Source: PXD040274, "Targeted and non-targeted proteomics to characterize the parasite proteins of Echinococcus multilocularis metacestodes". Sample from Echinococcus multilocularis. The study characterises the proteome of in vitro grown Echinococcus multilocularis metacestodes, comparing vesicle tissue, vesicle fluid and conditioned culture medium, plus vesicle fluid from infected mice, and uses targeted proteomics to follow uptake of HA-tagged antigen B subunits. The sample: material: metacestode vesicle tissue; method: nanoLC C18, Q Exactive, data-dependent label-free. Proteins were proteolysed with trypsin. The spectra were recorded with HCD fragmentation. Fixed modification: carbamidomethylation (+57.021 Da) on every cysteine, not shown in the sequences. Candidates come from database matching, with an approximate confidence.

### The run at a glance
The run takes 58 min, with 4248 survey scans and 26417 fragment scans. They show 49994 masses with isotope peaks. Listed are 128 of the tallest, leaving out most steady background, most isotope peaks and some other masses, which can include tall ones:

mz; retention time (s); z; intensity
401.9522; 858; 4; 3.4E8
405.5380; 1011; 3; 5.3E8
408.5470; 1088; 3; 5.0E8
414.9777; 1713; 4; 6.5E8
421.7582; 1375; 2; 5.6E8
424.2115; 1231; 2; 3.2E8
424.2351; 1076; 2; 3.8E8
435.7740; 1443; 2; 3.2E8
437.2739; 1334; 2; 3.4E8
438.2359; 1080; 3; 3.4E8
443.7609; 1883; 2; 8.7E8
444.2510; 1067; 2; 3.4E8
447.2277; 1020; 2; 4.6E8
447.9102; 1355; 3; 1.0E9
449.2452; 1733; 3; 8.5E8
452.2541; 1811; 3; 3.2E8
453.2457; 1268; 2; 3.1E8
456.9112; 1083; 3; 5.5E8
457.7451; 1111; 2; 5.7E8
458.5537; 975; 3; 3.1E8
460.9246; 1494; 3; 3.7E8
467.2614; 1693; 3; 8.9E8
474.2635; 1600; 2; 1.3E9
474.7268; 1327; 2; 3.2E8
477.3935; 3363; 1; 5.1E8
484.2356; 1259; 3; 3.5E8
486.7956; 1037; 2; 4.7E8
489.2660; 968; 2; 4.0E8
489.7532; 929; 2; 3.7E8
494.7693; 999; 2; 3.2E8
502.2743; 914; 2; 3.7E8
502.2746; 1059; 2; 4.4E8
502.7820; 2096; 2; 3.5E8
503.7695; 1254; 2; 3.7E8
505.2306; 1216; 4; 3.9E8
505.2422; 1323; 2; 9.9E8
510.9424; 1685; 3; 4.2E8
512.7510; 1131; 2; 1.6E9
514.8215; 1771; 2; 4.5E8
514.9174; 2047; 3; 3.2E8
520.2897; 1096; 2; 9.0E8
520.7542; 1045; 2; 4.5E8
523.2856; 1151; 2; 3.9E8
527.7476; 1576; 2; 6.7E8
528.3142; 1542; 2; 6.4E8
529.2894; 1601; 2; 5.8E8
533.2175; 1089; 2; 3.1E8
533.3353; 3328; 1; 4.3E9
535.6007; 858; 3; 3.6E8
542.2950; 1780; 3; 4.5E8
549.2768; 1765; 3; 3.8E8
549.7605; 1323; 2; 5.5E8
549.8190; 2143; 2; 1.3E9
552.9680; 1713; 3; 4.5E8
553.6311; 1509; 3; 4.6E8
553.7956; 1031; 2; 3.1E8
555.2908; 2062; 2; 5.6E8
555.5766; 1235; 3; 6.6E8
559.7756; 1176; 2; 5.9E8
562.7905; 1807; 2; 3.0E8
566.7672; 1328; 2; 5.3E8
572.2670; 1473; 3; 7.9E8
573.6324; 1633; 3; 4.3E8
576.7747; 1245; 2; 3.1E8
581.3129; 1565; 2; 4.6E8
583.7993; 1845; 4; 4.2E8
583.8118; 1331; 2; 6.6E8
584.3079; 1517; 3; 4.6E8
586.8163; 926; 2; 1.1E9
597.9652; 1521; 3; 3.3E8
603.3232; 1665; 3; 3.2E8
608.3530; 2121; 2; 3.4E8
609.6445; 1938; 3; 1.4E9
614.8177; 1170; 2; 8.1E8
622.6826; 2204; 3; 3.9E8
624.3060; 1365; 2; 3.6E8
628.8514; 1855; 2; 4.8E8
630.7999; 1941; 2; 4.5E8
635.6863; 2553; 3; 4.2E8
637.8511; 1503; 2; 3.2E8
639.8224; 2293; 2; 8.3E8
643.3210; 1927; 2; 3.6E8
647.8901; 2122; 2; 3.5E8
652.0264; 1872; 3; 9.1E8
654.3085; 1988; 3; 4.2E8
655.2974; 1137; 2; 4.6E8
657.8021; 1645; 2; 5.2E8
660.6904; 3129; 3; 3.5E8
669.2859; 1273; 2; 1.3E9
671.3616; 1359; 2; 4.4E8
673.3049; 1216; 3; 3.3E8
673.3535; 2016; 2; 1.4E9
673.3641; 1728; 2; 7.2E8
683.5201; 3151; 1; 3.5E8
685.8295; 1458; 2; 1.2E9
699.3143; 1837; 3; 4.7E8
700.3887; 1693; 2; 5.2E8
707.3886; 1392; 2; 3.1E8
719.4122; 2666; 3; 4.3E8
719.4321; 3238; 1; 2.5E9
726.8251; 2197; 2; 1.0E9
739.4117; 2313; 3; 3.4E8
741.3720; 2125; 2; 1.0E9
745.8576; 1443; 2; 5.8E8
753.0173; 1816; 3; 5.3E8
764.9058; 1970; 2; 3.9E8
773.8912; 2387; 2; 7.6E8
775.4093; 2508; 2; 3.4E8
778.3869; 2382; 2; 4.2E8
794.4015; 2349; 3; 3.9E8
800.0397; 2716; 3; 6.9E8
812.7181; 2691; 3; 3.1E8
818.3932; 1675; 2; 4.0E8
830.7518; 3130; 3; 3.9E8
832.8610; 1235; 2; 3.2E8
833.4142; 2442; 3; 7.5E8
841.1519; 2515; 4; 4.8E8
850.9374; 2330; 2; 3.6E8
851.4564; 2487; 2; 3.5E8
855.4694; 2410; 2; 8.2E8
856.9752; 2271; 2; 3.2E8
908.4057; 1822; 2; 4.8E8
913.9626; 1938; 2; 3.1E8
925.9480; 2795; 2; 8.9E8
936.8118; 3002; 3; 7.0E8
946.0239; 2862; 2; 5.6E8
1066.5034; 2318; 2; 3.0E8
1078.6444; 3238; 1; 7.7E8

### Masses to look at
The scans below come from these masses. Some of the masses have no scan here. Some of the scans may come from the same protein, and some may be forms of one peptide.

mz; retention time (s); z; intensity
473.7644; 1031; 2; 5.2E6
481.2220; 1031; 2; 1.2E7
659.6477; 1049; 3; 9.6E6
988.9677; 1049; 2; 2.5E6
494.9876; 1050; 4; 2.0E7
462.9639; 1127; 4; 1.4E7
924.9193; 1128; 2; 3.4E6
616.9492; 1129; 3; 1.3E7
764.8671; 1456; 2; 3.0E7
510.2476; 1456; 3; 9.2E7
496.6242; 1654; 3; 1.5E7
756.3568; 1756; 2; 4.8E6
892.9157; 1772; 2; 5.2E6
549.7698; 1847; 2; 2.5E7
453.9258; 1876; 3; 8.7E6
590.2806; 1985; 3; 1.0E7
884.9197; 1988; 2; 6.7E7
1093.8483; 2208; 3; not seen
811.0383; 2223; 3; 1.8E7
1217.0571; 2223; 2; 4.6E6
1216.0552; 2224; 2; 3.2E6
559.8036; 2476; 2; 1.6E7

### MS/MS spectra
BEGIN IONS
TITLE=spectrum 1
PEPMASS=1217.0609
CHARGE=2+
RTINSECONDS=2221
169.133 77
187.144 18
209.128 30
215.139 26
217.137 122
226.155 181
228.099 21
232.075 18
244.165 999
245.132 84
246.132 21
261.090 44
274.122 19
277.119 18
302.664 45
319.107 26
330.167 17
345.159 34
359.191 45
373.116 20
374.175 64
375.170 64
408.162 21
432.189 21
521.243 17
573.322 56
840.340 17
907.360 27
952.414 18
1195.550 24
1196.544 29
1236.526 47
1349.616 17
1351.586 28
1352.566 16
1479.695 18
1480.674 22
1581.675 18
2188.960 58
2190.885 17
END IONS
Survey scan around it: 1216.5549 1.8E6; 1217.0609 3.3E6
Top candidate: LMEFSCALKDCETCITLDPK with an M+2 precursor
Probability: 0.90
Close rivals: none
From: Stress-induced-phosphoprotein 1 (EmuJ_000264900, A0A087W2F4)
Ion assignments: y2 = 244.165, y3 = 359.191, y5 = 573.322, y11 = 1351.586, y12 = 1479.695, b2 = 245.132, b3 = 374.175, b4 = 521.243, b10 = 1195.550, y2-H2O = 226.155, a2 = 217.137, internal IT-CO = 187.144, internal IT = 215.139, internal CA = 232.075, internal ME = 261.090, internal CI = 274.122, internal EF = 277.119, internal SCA = 319.107, internal TLD = 330.167, internal CAL = 345.159, internal TCI = 375.170, internal MEF = 408.162, internal SCAL = 432.189, b10 M+1 = 1196.544

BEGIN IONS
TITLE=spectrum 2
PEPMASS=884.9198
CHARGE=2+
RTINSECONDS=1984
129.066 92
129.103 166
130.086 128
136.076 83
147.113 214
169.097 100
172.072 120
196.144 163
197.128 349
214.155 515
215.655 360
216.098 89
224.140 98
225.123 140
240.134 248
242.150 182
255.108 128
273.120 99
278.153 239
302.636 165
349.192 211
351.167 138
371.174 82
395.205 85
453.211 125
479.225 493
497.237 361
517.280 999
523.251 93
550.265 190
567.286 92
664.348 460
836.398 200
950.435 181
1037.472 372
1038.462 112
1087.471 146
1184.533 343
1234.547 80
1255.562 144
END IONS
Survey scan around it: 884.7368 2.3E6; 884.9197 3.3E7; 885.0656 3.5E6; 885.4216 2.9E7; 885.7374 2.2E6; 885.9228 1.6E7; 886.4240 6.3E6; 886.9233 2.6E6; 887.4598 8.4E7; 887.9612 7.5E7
Top candidate: QLGNTAFSNGDFPAAMK
Probability: 0.99
Close rivals: none
From: Stress-induced-phosphoprotein 1 (EmuJ_000264900, A0A087W2F4)
Ion assignments: y1 = 147.113, y2 = 278.153, y3 = 349.192, y5 = 517.280, y6 = 664.348, y8 = 836.398, y9 = 950.435, y10 = 1037.472, y11 = 1184.533, b2 = 242.150, y1-H2O = 129.103, y1-NH3 = 130.086, b2-H2O = 224.140, b2-NH3 = 225.123, b4-H2O = 395.205, b5-NH3 = 497.237, b6-H2O = 567.286, b11-H2O = 1087.471, b12-H2O = 1234.547, a2 = 214.155, internal PA = 169.097, internal GN = 172.072, internal NT = 216.098, internal PAA = 240.134, internal GNT-H2O = 255.108, internal GNT = 273.120, internal PAAM = 371.174

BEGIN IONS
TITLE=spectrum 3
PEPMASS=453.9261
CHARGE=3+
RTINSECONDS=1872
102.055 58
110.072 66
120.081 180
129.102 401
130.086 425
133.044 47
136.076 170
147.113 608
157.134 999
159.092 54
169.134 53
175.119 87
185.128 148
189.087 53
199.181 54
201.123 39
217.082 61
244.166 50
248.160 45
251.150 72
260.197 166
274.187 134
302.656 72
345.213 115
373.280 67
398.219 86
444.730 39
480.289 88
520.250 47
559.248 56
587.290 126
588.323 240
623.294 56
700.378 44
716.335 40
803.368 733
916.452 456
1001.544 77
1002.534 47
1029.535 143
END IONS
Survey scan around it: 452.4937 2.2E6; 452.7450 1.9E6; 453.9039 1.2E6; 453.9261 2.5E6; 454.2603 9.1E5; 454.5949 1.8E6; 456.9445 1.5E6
Top candidate: ALSEFRAPDIIK
Probability: 0.90
Close rivals: none
From: Stress-induced-phosphoprotein 1 (EmuJ_000264900, A0A087W2F4)
Ion assignments: y1 = 147.113, y2 = 260.197, y3 = 373.280, y8++ = 480.289, y10++ = 588.323, b2 = 185.128, y1-H2O = 129.102, y1-NH3 = 130.086, a2 = 157.134, a3 = 244.166, internal SE-CO = 189.087, internal LS = 201.123, internal SE = 217.082, internal SEFR = 520.250, imm. E = 102.055, imm. F = 120.081

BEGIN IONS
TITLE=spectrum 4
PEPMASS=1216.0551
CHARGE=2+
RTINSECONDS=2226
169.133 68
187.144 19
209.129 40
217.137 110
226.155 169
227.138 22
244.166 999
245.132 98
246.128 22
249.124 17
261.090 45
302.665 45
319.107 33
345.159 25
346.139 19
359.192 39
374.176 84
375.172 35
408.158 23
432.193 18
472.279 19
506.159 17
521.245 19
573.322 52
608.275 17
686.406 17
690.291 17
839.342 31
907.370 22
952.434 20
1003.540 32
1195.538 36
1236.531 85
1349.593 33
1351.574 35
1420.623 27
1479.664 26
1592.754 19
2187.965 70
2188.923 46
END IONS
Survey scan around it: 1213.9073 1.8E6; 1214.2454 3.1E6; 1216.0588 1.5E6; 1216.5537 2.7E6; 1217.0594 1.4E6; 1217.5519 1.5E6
Top candidate: LMEFSCALKDCETCITLDPK
Probability: 0.99
Close rivals: none
From: Stress-induced-phosphoprotein 1 (EmuJ_000264900, A0A087W2F4)
Ion assignments: y2 = 244.166, y3 = 359.192, y4 = 472.279, y5 = 573.322, y6 = 686.406, y11 = 1351.574, y12 = 1479.664, y13 = 1592.754, b2 = 245.132, b3 = 374.176, b4 = 521.245, b5 = 608.275, b7 = 839.342, b8 = 952.434, b10 = 1195.538, b18 = 2187.965, y2-H2O = 226.155, y2-NH3 = 227.138, a2 = 217.137, internal ME = 261.090, internal SCA = 319.107, internal CAL = 345.159, internal TCI = 375.172, internal MEF = 408.158, internal SCAL = 432.193, internal DCET = 506.159

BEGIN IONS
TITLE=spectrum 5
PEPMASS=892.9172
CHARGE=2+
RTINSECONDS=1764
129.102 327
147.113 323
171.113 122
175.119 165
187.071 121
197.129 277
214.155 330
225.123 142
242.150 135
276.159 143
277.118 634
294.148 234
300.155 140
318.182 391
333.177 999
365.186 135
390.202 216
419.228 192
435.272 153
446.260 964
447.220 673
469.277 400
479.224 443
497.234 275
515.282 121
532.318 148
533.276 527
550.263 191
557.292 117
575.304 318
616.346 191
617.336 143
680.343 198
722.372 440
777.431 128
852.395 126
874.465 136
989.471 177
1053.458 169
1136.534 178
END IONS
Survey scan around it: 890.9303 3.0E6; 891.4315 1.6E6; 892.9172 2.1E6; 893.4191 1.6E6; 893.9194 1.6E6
Compared with scan 2, the neutral mass is about 15.99 Da heavier. Recurring here: scan 2's b2 and y1. Shifted by that mass: that scan's y2 to 294.148, y3 to 365.186, y5 to 533.276, y6 to 680.343, y8 to 852.395.
Top candidate: QLGNTAFSNGDFPAAM(+15.99)K
Probability: 0.99
Close rivals: none
From: Stress-induced-phosphoprotein 1 (EmuJ_000264900, A0A087W2F4)
Ion assignments: y1 = 147.113, y2 = 294.148, y3 = 365.186, y5 = 533.276, y6 = 680.343, y8 = 852.395, y10 = 1053.458, b2 = 242.150, y1-H2O = 129.102, y2-NH3 = 277.118, y5-CH4SO = 469.277, y6-CH4SO = 616.346, y10-CH4SO = 989.471, y11-CH4SO = 1136.534, b2-NH3 = 225.123, b5-NH3 = 497.234, a2 = 214.155

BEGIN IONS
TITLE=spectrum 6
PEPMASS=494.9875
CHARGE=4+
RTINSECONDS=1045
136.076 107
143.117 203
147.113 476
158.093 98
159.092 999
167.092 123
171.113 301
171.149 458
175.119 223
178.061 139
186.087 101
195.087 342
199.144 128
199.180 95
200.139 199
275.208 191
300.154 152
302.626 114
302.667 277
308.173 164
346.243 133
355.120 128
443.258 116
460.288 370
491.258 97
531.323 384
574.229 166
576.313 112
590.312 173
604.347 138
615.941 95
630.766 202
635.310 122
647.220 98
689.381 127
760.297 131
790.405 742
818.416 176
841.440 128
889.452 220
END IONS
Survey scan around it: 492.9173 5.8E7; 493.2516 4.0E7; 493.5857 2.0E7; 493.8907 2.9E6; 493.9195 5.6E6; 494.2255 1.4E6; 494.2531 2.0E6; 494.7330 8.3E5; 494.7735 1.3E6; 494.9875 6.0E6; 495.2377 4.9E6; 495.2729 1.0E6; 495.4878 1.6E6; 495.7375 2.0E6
Top candidate: IGHCYEKQEDWANAKK
Probability: 0.99
Close rivals: none
From: Stress-induced-phosphoprotein 1 (EmuJ_000264900, A0A087W2F4)
Ion assignments: y1 = 147.113, y2 = 275.208, y3 = 346.243, y4 = 460.288, y5 = 531.323, b2 = 171.113, b3 = 308.173, b6 = 760.297, b10++ = 630.766, y4-NH3 = 443.258, a2 = 143.117, internal AN-CO = 158.093, internal GH-CO = 167.092, internal AN = 186.087, internal GH = 195.087, internal AK = 200.139, internal GHC = 355.120, imm. Y = 136.076, imm. W = 159.092

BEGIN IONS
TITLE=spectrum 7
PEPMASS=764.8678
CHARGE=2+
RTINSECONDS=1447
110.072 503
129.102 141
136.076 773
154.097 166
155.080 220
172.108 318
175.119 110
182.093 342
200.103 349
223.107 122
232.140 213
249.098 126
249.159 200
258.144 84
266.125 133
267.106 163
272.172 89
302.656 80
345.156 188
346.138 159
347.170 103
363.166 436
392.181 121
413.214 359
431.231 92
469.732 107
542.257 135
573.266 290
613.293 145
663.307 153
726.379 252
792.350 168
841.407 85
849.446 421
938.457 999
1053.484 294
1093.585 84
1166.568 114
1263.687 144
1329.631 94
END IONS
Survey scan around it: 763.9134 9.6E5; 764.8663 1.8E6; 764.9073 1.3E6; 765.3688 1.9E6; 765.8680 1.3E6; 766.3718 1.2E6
Top candidate: QAYIDPDLAEHEK
Probability: 0.99
Close rivals: none
From: Stress-induced-phosphoprotein 1 (EmuJ_000264900, A0A087W2F4)
Ion assignments: y3 = 413.214, y4 = 542.257, y5 = 613.293, y6 = 726.379, y7 = 841.407, y8 = 938.457, y8++ = 469.732, y9 = 1053.484, y10 = 1166.568, y11 = 1329.631, b2 = 200.103, b3 = 363.166, y1-H2O = 129.102, y2-H2O = 258.144, b2-H2O = 182.093, b3-H2O = 345.156, b3-NH3 = 346.138, b5-H2O = 573.266, a2 = 172.108, internal EH-H2O = 249.098, internal EH = 267.106, internal YID = 392.181, internal PDLAEH = 663.307, imm. H = 110.072, imm. Y = 136.076

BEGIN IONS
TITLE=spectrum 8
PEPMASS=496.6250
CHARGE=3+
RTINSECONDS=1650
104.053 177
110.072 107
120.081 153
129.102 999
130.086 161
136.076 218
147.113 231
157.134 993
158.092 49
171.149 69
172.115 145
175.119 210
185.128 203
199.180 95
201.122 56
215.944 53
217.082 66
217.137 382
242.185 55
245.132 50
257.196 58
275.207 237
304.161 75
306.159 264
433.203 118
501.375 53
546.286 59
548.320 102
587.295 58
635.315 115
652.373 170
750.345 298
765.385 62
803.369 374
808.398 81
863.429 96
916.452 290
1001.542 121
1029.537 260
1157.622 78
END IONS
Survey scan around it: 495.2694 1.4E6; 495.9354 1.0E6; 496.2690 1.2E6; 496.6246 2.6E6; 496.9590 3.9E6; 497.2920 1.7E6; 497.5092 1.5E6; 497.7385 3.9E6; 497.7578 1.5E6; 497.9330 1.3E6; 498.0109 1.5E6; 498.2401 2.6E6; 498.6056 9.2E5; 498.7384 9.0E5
Against scan 3, this peptide measures about 128.10 Da heavier. Recurring here: scan 3's b2 and y1. Shifted by that mass, divided by the ion's charge: that scan's y3 to 501.375 (y4 here), y10++ to 652.373 (y11++ here).
Top candidate: ALSEFRAPDIIKK
Probability: 0.90
Close rivals: none
From: Stress-induced-phosphoprotein 1 (EmuJ_000264900, A0A087W2F4)
Ion assignments: y1 = 147.113, y2 = 275.207, y4 = 501.375, y11++ = 652.373, b2 = 185.128, y1-H2O = 129.102, y1-NH3 = 130.086, y2-H2O = 257.196, a2 = 157.134, imm. F = 120.081

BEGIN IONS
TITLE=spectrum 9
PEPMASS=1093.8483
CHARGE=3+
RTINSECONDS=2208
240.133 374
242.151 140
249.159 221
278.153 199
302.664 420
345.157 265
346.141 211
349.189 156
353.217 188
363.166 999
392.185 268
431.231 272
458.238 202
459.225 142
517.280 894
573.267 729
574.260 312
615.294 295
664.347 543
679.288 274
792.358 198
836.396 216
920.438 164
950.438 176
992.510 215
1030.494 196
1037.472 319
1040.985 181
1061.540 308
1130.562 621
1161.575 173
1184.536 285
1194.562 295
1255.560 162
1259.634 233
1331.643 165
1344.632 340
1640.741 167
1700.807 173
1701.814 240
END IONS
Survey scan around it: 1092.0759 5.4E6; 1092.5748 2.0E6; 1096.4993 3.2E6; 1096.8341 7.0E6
Top candidate: QAYIDPDLAEHEKQLGNTAFSNGDFPAAMK with an M+1 precursor
Probability: 0.55
Close rivals: QAYIDPDLAEHEKQLGN(+0.98)TAFSNGDFPAAMK (prob. 0.15); QAYIDPDLAEHEKQ(+0.98)LGNTAFSNGDFPAAMK (prob. 0.15); something unlisted (prob. 0.15)
From: Stress-induced-phosphoprotein 1 (EmuJ_000264900, A0A087W2F4)
Ion assignments for the leading candidate: y2 = 278.153, y3 = 349.189, y5 = 517.280, y6 = 664.347, y8 = 836.396, y9 = 950.438, y10 = 1037.472, y11 = 1184.536, y12 = 1255.560, y25++ = 1344.632, b3 = 363.166, b3-H2O = 345.157, b3-NH3 = 346.141, b4-H2O = 458.238, b4-NH3 = 459.225, b5-H2O = 573.267, internal PAA = 240.133, internal QL = 242.151

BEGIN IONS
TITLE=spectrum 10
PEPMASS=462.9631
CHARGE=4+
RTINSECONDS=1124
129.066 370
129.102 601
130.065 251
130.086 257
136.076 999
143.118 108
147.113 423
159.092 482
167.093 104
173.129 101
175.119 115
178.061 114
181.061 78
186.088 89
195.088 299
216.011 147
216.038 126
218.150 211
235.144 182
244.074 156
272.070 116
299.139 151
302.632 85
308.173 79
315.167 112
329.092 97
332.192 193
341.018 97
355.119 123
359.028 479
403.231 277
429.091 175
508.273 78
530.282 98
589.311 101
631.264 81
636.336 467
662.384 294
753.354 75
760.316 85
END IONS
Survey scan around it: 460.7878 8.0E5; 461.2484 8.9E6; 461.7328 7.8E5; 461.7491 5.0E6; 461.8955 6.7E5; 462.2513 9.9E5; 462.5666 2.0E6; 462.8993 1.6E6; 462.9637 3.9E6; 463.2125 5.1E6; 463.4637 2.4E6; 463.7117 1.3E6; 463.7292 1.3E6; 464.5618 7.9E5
Against scan 6, the neutral mass is about 128.10 Da lighter. The peaks in common include that scan's b3 and y1. Moved by the same mass: that scan's y3 to 218.150 (y2 here), y4 to 332.192 (y3 here), y5 to 403.231 (y4 here).
Top candidate: IGHCYEKQEDWANAK
Probability: 0.99
Close rivals: none
From: Stress-induced-phosphoprotein 1 (EmuJ_000264900, A0A087W2F4)
Ion assignments: y1 = 147.113, y2 = 218.150, y3 = 332.192, y4 = 403.231, y5 = 589.311, b3 = 308.173, b5 = 631.264, b6 = 760.316, y1-H2O = 129.102, y1-NH3 = 130.086, y3-NH3 = 315.167, a2 = 143.118, internal GH-CO = 167.093, internal AN = 186.088, internal GH = 195.088, internal GHC = 355.119, imm. Y = 136.076, imm. W = 159.092

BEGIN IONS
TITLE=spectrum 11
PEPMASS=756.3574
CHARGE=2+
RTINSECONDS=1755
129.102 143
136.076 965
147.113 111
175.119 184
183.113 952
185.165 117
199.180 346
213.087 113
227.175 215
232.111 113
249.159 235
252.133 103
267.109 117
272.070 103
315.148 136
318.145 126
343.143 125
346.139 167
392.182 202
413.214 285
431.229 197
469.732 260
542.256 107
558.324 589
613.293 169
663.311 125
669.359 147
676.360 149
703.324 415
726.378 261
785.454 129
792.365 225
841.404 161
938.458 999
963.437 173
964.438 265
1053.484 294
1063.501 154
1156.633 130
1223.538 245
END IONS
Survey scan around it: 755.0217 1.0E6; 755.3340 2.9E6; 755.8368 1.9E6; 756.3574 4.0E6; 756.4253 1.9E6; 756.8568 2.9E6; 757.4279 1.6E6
Compared with scan 7, this peptide measures about 17.02 Da lighter. Shared peaks include that scan's y3, y4, y5, y6, y7, y8, y8++ and y9. Moved by the same mass: scan 7's b3 to 346.139.
Top candidate: (-17.03)-QAYIDPDLAEHEK
Probability: 0.99
Close rivals: none
From: Stress-induced-phosphoprotein 1 (EmuJ_000264900, A0A087W2F4)
Ion assignments: y1 = 147.113, y3 = 413.214, y4 = 542.256, y5 = 613.293, y6 = 726.378, y7 = 841.404, y8 = 938.458, y8++ = 469.732, y9 = 1053.484, b3 = 346.139, y1-H2O = 129.102, a3 = 318.145, internal YID = 392.182, internal PDLAEH = 663.311, imm. Y = 136.076

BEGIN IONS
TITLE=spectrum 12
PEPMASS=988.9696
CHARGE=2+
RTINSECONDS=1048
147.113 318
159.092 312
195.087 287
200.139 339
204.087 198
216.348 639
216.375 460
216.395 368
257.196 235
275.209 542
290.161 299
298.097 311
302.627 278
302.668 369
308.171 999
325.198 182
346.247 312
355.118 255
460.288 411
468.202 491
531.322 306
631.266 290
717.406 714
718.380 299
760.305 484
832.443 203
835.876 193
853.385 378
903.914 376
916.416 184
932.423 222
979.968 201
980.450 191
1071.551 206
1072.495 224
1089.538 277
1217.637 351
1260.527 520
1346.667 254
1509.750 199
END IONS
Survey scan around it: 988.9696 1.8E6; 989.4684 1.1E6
The same neutral mass as scan 6, in a different charge state and at about the same time. The peaks in common include that scan's b3, b6, y1, y2, y3, y4 and y5.
Top candidate: IGHCYEKQEDWANAKK
Probability: 0.99
Close rivals: none
From: Stress-induced-phosphoprotein 1 (EmuJ_000264900, A0A087W2F4)
Ion assignments: y1 = 147.113, y2 = 275.209, y3 = 346.247, y4 = 460.288, y5 = 531.322, y6 = 717.406, y7 = 832.443, y9 = 1089.538, y10 = 1217.637, y11 = 1346.667, y12 = 1509.750, y14++ = 903.914, y15++ = 932.423, b3 = 308.171, b4 = 468.202, b5 = 631.266, b6 = 760.305, b10 = 1260.527, y2-H2O = 257.196, y9-NH3 = 1072.495, b3-H2O = 290.161, precursor-H2O++ = 979.968, precursor-NH3++ = 980.450, internal GH = 195.087, internal AK = 200.139, internal HC = 298.097, internal GHC = 355.118, imm. W = 159.092

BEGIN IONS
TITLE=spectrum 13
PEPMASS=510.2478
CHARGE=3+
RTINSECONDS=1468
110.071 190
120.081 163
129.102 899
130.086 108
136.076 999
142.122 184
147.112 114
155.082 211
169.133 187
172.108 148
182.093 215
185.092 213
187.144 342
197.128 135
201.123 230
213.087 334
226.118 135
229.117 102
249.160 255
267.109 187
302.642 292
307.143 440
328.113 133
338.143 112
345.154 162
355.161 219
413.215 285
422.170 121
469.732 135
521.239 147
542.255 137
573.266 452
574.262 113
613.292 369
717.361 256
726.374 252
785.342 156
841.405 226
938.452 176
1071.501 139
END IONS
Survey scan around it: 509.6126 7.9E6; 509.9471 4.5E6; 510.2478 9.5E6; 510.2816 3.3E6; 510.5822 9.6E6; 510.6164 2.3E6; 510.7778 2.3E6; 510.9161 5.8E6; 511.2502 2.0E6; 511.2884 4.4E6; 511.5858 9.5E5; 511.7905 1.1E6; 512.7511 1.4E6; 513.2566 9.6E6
Same neutral mass as scan 7, at another charge and at about the same time. The peaks in common include that scan's y3, y4, y5, y6, y7, y8 and y8++.
Top candidate: QAYIDPDLAEHEK
Probability: 0.99
Close rivals: none
From: Stress-induced-phosphoprotein 1 (EmuJ_000264900, A0A087W2F4)
Ion assignments: y1 = 147.112, y3 = 413.215, y4 = 542.255, y5 = 613.292, y6 = 726.374, y7 = 841.405, y8 = 938.452, y8++ = 469.732, y1-H2O = 129.102, y1-NH3 = 130.086, b2-H2O = 182.093, b3-H2O = 345.154, b5-H2O = 573.266, b7-H2O = 785.342, a2 = 172.108, internal DP-CO = 185.092, internal ID-CO = 201.123, internal DP = 213.087, internal ID = 229.117, internal EH = 267.109, internal DPD = 328.113, internal AEH = 338.143, imm. H = 110.071, imm. Y = 136.076

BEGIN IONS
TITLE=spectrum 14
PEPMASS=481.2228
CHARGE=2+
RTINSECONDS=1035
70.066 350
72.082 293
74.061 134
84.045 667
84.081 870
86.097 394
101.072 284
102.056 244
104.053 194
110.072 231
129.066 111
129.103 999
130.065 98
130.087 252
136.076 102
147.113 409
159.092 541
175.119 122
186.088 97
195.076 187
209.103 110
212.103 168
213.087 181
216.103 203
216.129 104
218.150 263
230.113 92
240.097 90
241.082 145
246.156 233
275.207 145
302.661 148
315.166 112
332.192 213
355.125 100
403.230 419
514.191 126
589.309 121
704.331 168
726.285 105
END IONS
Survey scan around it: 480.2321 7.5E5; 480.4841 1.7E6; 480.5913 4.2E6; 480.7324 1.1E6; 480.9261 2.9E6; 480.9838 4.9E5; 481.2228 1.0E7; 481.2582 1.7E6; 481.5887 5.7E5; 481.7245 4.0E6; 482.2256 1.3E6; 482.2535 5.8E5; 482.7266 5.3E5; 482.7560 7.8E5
Compared with scan 10, the neutral mass is about 887.39 Da lighter. Recurring here: that scan's y1, y2, y3, y4 and y5.
Top candidate: QEDWANAK
Probability: 0.99
Close rivals: none
From: Stress-induced-phosphoprotein 1 (EmuJ_000264900, A0A087W2F4)
Ion assignments: y1 = 147.113, y2 = 218.150, y3 = 332.192, y4 = 403.230, y5 = 589.309, y6 = 704.331, y1-H2O = 129.103, y1-NH3 = 130.087, y3-NH3 = 315.166, b2-H2O = 240.097, b2-NH3 = 241.082, b3-H2O = 355.125, b6-H2O = 726.285, a1 = 101.072, a2 = 230.113, imm. E-H2O = 84.045, imm. K-NH3 = 84.081, imm. E = 102.056, imm. W = 159.092

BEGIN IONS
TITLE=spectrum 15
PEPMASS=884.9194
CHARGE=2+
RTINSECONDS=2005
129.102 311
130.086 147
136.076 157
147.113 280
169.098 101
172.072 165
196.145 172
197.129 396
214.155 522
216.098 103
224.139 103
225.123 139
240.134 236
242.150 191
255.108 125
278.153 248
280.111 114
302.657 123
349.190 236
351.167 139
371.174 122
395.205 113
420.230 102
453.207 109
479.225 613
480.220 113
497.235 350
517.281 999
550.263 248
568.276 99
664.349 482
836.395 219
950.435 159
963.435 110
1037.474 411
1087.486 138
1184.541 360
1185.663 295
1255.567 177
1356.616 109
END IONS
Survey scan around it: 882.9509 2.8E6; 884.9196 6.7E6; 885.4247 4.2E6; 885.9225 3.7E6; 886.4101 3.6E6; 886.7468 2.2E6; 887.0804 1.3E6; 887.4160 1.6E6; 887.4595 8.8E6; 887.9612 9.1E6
Same precursor as scan 2 and at about the same time. Recurring here: scan 2's y2, y3, y5, y6, y8, y9, y10 and y11.
Top candidate: QLGNTAFSNGDFPAAMK
Probability: 0.99
Close rivals: none
From: Stress-induced-phosphoprotein 1 (EmuJ_000264900, A0A087W2F4)
Ion assignments: y1 = 147.113, y2 = 278.153, y3 = 349.190, y4 = 420.230, y5 = 517.281, y6 = 664.349, y8 = 836.395, y9 = 950.435, y10 = 1037.474, y11 = 1184.541, y12 = 1255.567, y13 = 1356.616, b2 = 242.150, y1-H2O = 129.102, y1-NH3 = 130.086, b2-H2O = 224.139, b2-NH3 = 225.123, b4-H2O = 395.205, b5-NH3 = 497.235, b6-NH3 = 568.276, b11-H2O = 1087.486, a2 = 214.155, internal PA = 169.098, internal GN = 172.072, internal NT = 216.098, internal PAA = 240.134, internal PAAM = 371.174

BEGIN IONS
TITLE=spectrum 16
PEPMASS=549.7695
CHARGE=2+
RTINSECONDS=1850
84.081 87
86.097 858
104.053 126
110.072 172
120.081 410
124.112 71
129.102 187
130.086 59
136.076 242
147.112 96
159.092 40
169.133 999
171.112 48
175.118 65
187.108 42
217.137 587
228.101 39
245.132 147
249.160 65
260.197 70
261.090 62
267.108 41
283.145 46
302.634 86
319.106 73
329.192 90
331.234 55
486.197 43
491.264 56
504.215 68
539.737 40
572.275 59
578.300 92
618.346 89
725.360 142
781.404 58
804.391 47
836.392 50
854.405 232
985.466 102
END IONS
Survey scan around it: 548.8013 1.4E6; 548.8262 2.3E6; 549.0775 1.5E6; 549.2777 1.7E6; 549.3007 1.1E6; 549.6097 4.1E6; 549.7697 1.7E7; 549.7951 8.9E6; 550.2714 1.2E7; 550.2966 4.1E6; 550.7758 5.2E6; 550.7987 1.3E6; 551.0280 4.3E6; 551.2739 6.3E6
Top candidate: LMEFSCALK
Probability: 0.99
Close rivals: none
From: Stress-induced-phosphoprotein 1 (EmuJ_000264900, A0A087W2F4)
Ion assignments: y1 = 147.112, y2 = 260.197, y3 = 331.234, y4 = 491.264, y5 = 578.300, y6 = 725.360, y7 = 854.405, b2 = 245.132, y1-H2O = 129.102, y1-NH3 = 130.086, y7-H2O = 836.392, a2 = 217.137, internal ME = 261.090, internal SCA = 319.106, imm. K-NH3 = 84.081, imm. L/I = 86.097, imm. M = 104.053, imm. F = 120.081

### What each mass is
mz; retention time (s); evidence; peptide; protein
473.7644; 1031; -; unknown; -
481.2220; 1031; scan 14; QEDWANAK; Stress-induced-phosphoprotein 1 (A0A087W2F4)
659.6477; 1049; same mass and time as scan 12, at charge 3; IGHCYEKQEDWANAKK; Stress-induced-phosphoprotein 1 (A0A087W2F4)
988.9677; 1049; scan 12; IGHCYEKQEDWANAKK; Stress-induced-phosphoprotein 1 (A0A087W2F4)
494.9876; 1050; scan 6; IGHCYEKQEDWANAKK; Stress-induced-phosphoprotein 1 (A0A087W2F4)
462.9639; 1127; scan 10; IGHCYEKQEDWANAK; Stress-induced-phosphoprotein 1 (A0A087W2F4)
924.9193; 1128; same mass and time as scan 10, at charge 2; IGHCYEKQEDWANAK; Stress-induced-phosphoprotein 1 (A0A087W2F4)
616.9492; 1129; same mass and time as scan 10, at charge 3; IGHCYEKQEDWANAK; Stress-induced-phosphoprotein 1 (A0A087W2F4)
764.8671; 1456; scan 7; QAYIDPDLAEHEK; Stress-induced-phosphoprotein 1 (A0A087W2F4)
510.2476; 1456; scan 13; QAYIDPDLAEHEK; Stress-induced-phosphoprotein 1 (A0A087W2F4)
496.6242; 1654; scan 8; ALSEFRAPDIIKK; Stress-induced-phosphoprotein 1 (A0A087W2F4)
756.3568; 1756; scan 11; (-17.03)-QAYIDPDLAEHEK; Stress-induced-phosphoprotein 1 (A0A087W2F4)
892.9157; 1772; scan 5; QLGNTAFSNGDFPAAM(+15.99)K; Stress-induced-phosphoprotein 1 (A0A087W2F4)
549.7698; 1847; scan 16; LMEFSCALK; Stress-induced-phosphoprotein 1 (A0A087W2F4)
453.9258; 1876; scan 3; ALSEFRAPDIIK; Stress-induced-phosphoprotein 1 (A0A087W2F4)
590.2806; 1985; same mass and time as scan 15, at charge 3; QLGNTAFSNGDFPAAMK; Stress-induced-phosphoprotein 1 (A0A087W2F4)
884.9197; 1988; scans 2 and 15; QLGNTAFSNGDFPAAMK; Stress-induced-phosphoprotein 1 (A0A087W2F4)
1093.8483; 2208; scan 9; QAYIDPDLAEHEKQLGNTAFSNGDFPAAMK with an M+1 precursor (modification uncertain); Stress-induced-phosphoprotein 1 (A0A087W2F4)
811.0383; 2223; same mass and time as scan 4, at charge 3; LMEFSCALKDCETCITLDPK; Stress-induced-phosphoprotein 1 (A0A087W2F4)
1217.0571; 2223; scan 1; LMEFSCALKDCETCITLDPK with an M+2 precursor; Stress-induced-phosphoprotein 1 (A0A087W2F4)
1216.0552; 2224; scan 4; LMEFSCALKDCETCITLDPK; Stress-induced-phosphoprotein 1 (A0A087W2F4)
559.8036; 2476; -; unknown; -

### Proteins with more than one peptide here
- Scans 1, 2, 3, 4, 5, 6, 7, 8, 9, 10, 11, 12, 13, 14, 15 and 16: 10 peptides of Stress-induced-phosphoprotein 1 (EmuJ_000264900, A0A087W2F4). These scans cover residues 335-350, 355-367, 381-410 and 436-455 of its 568 residues.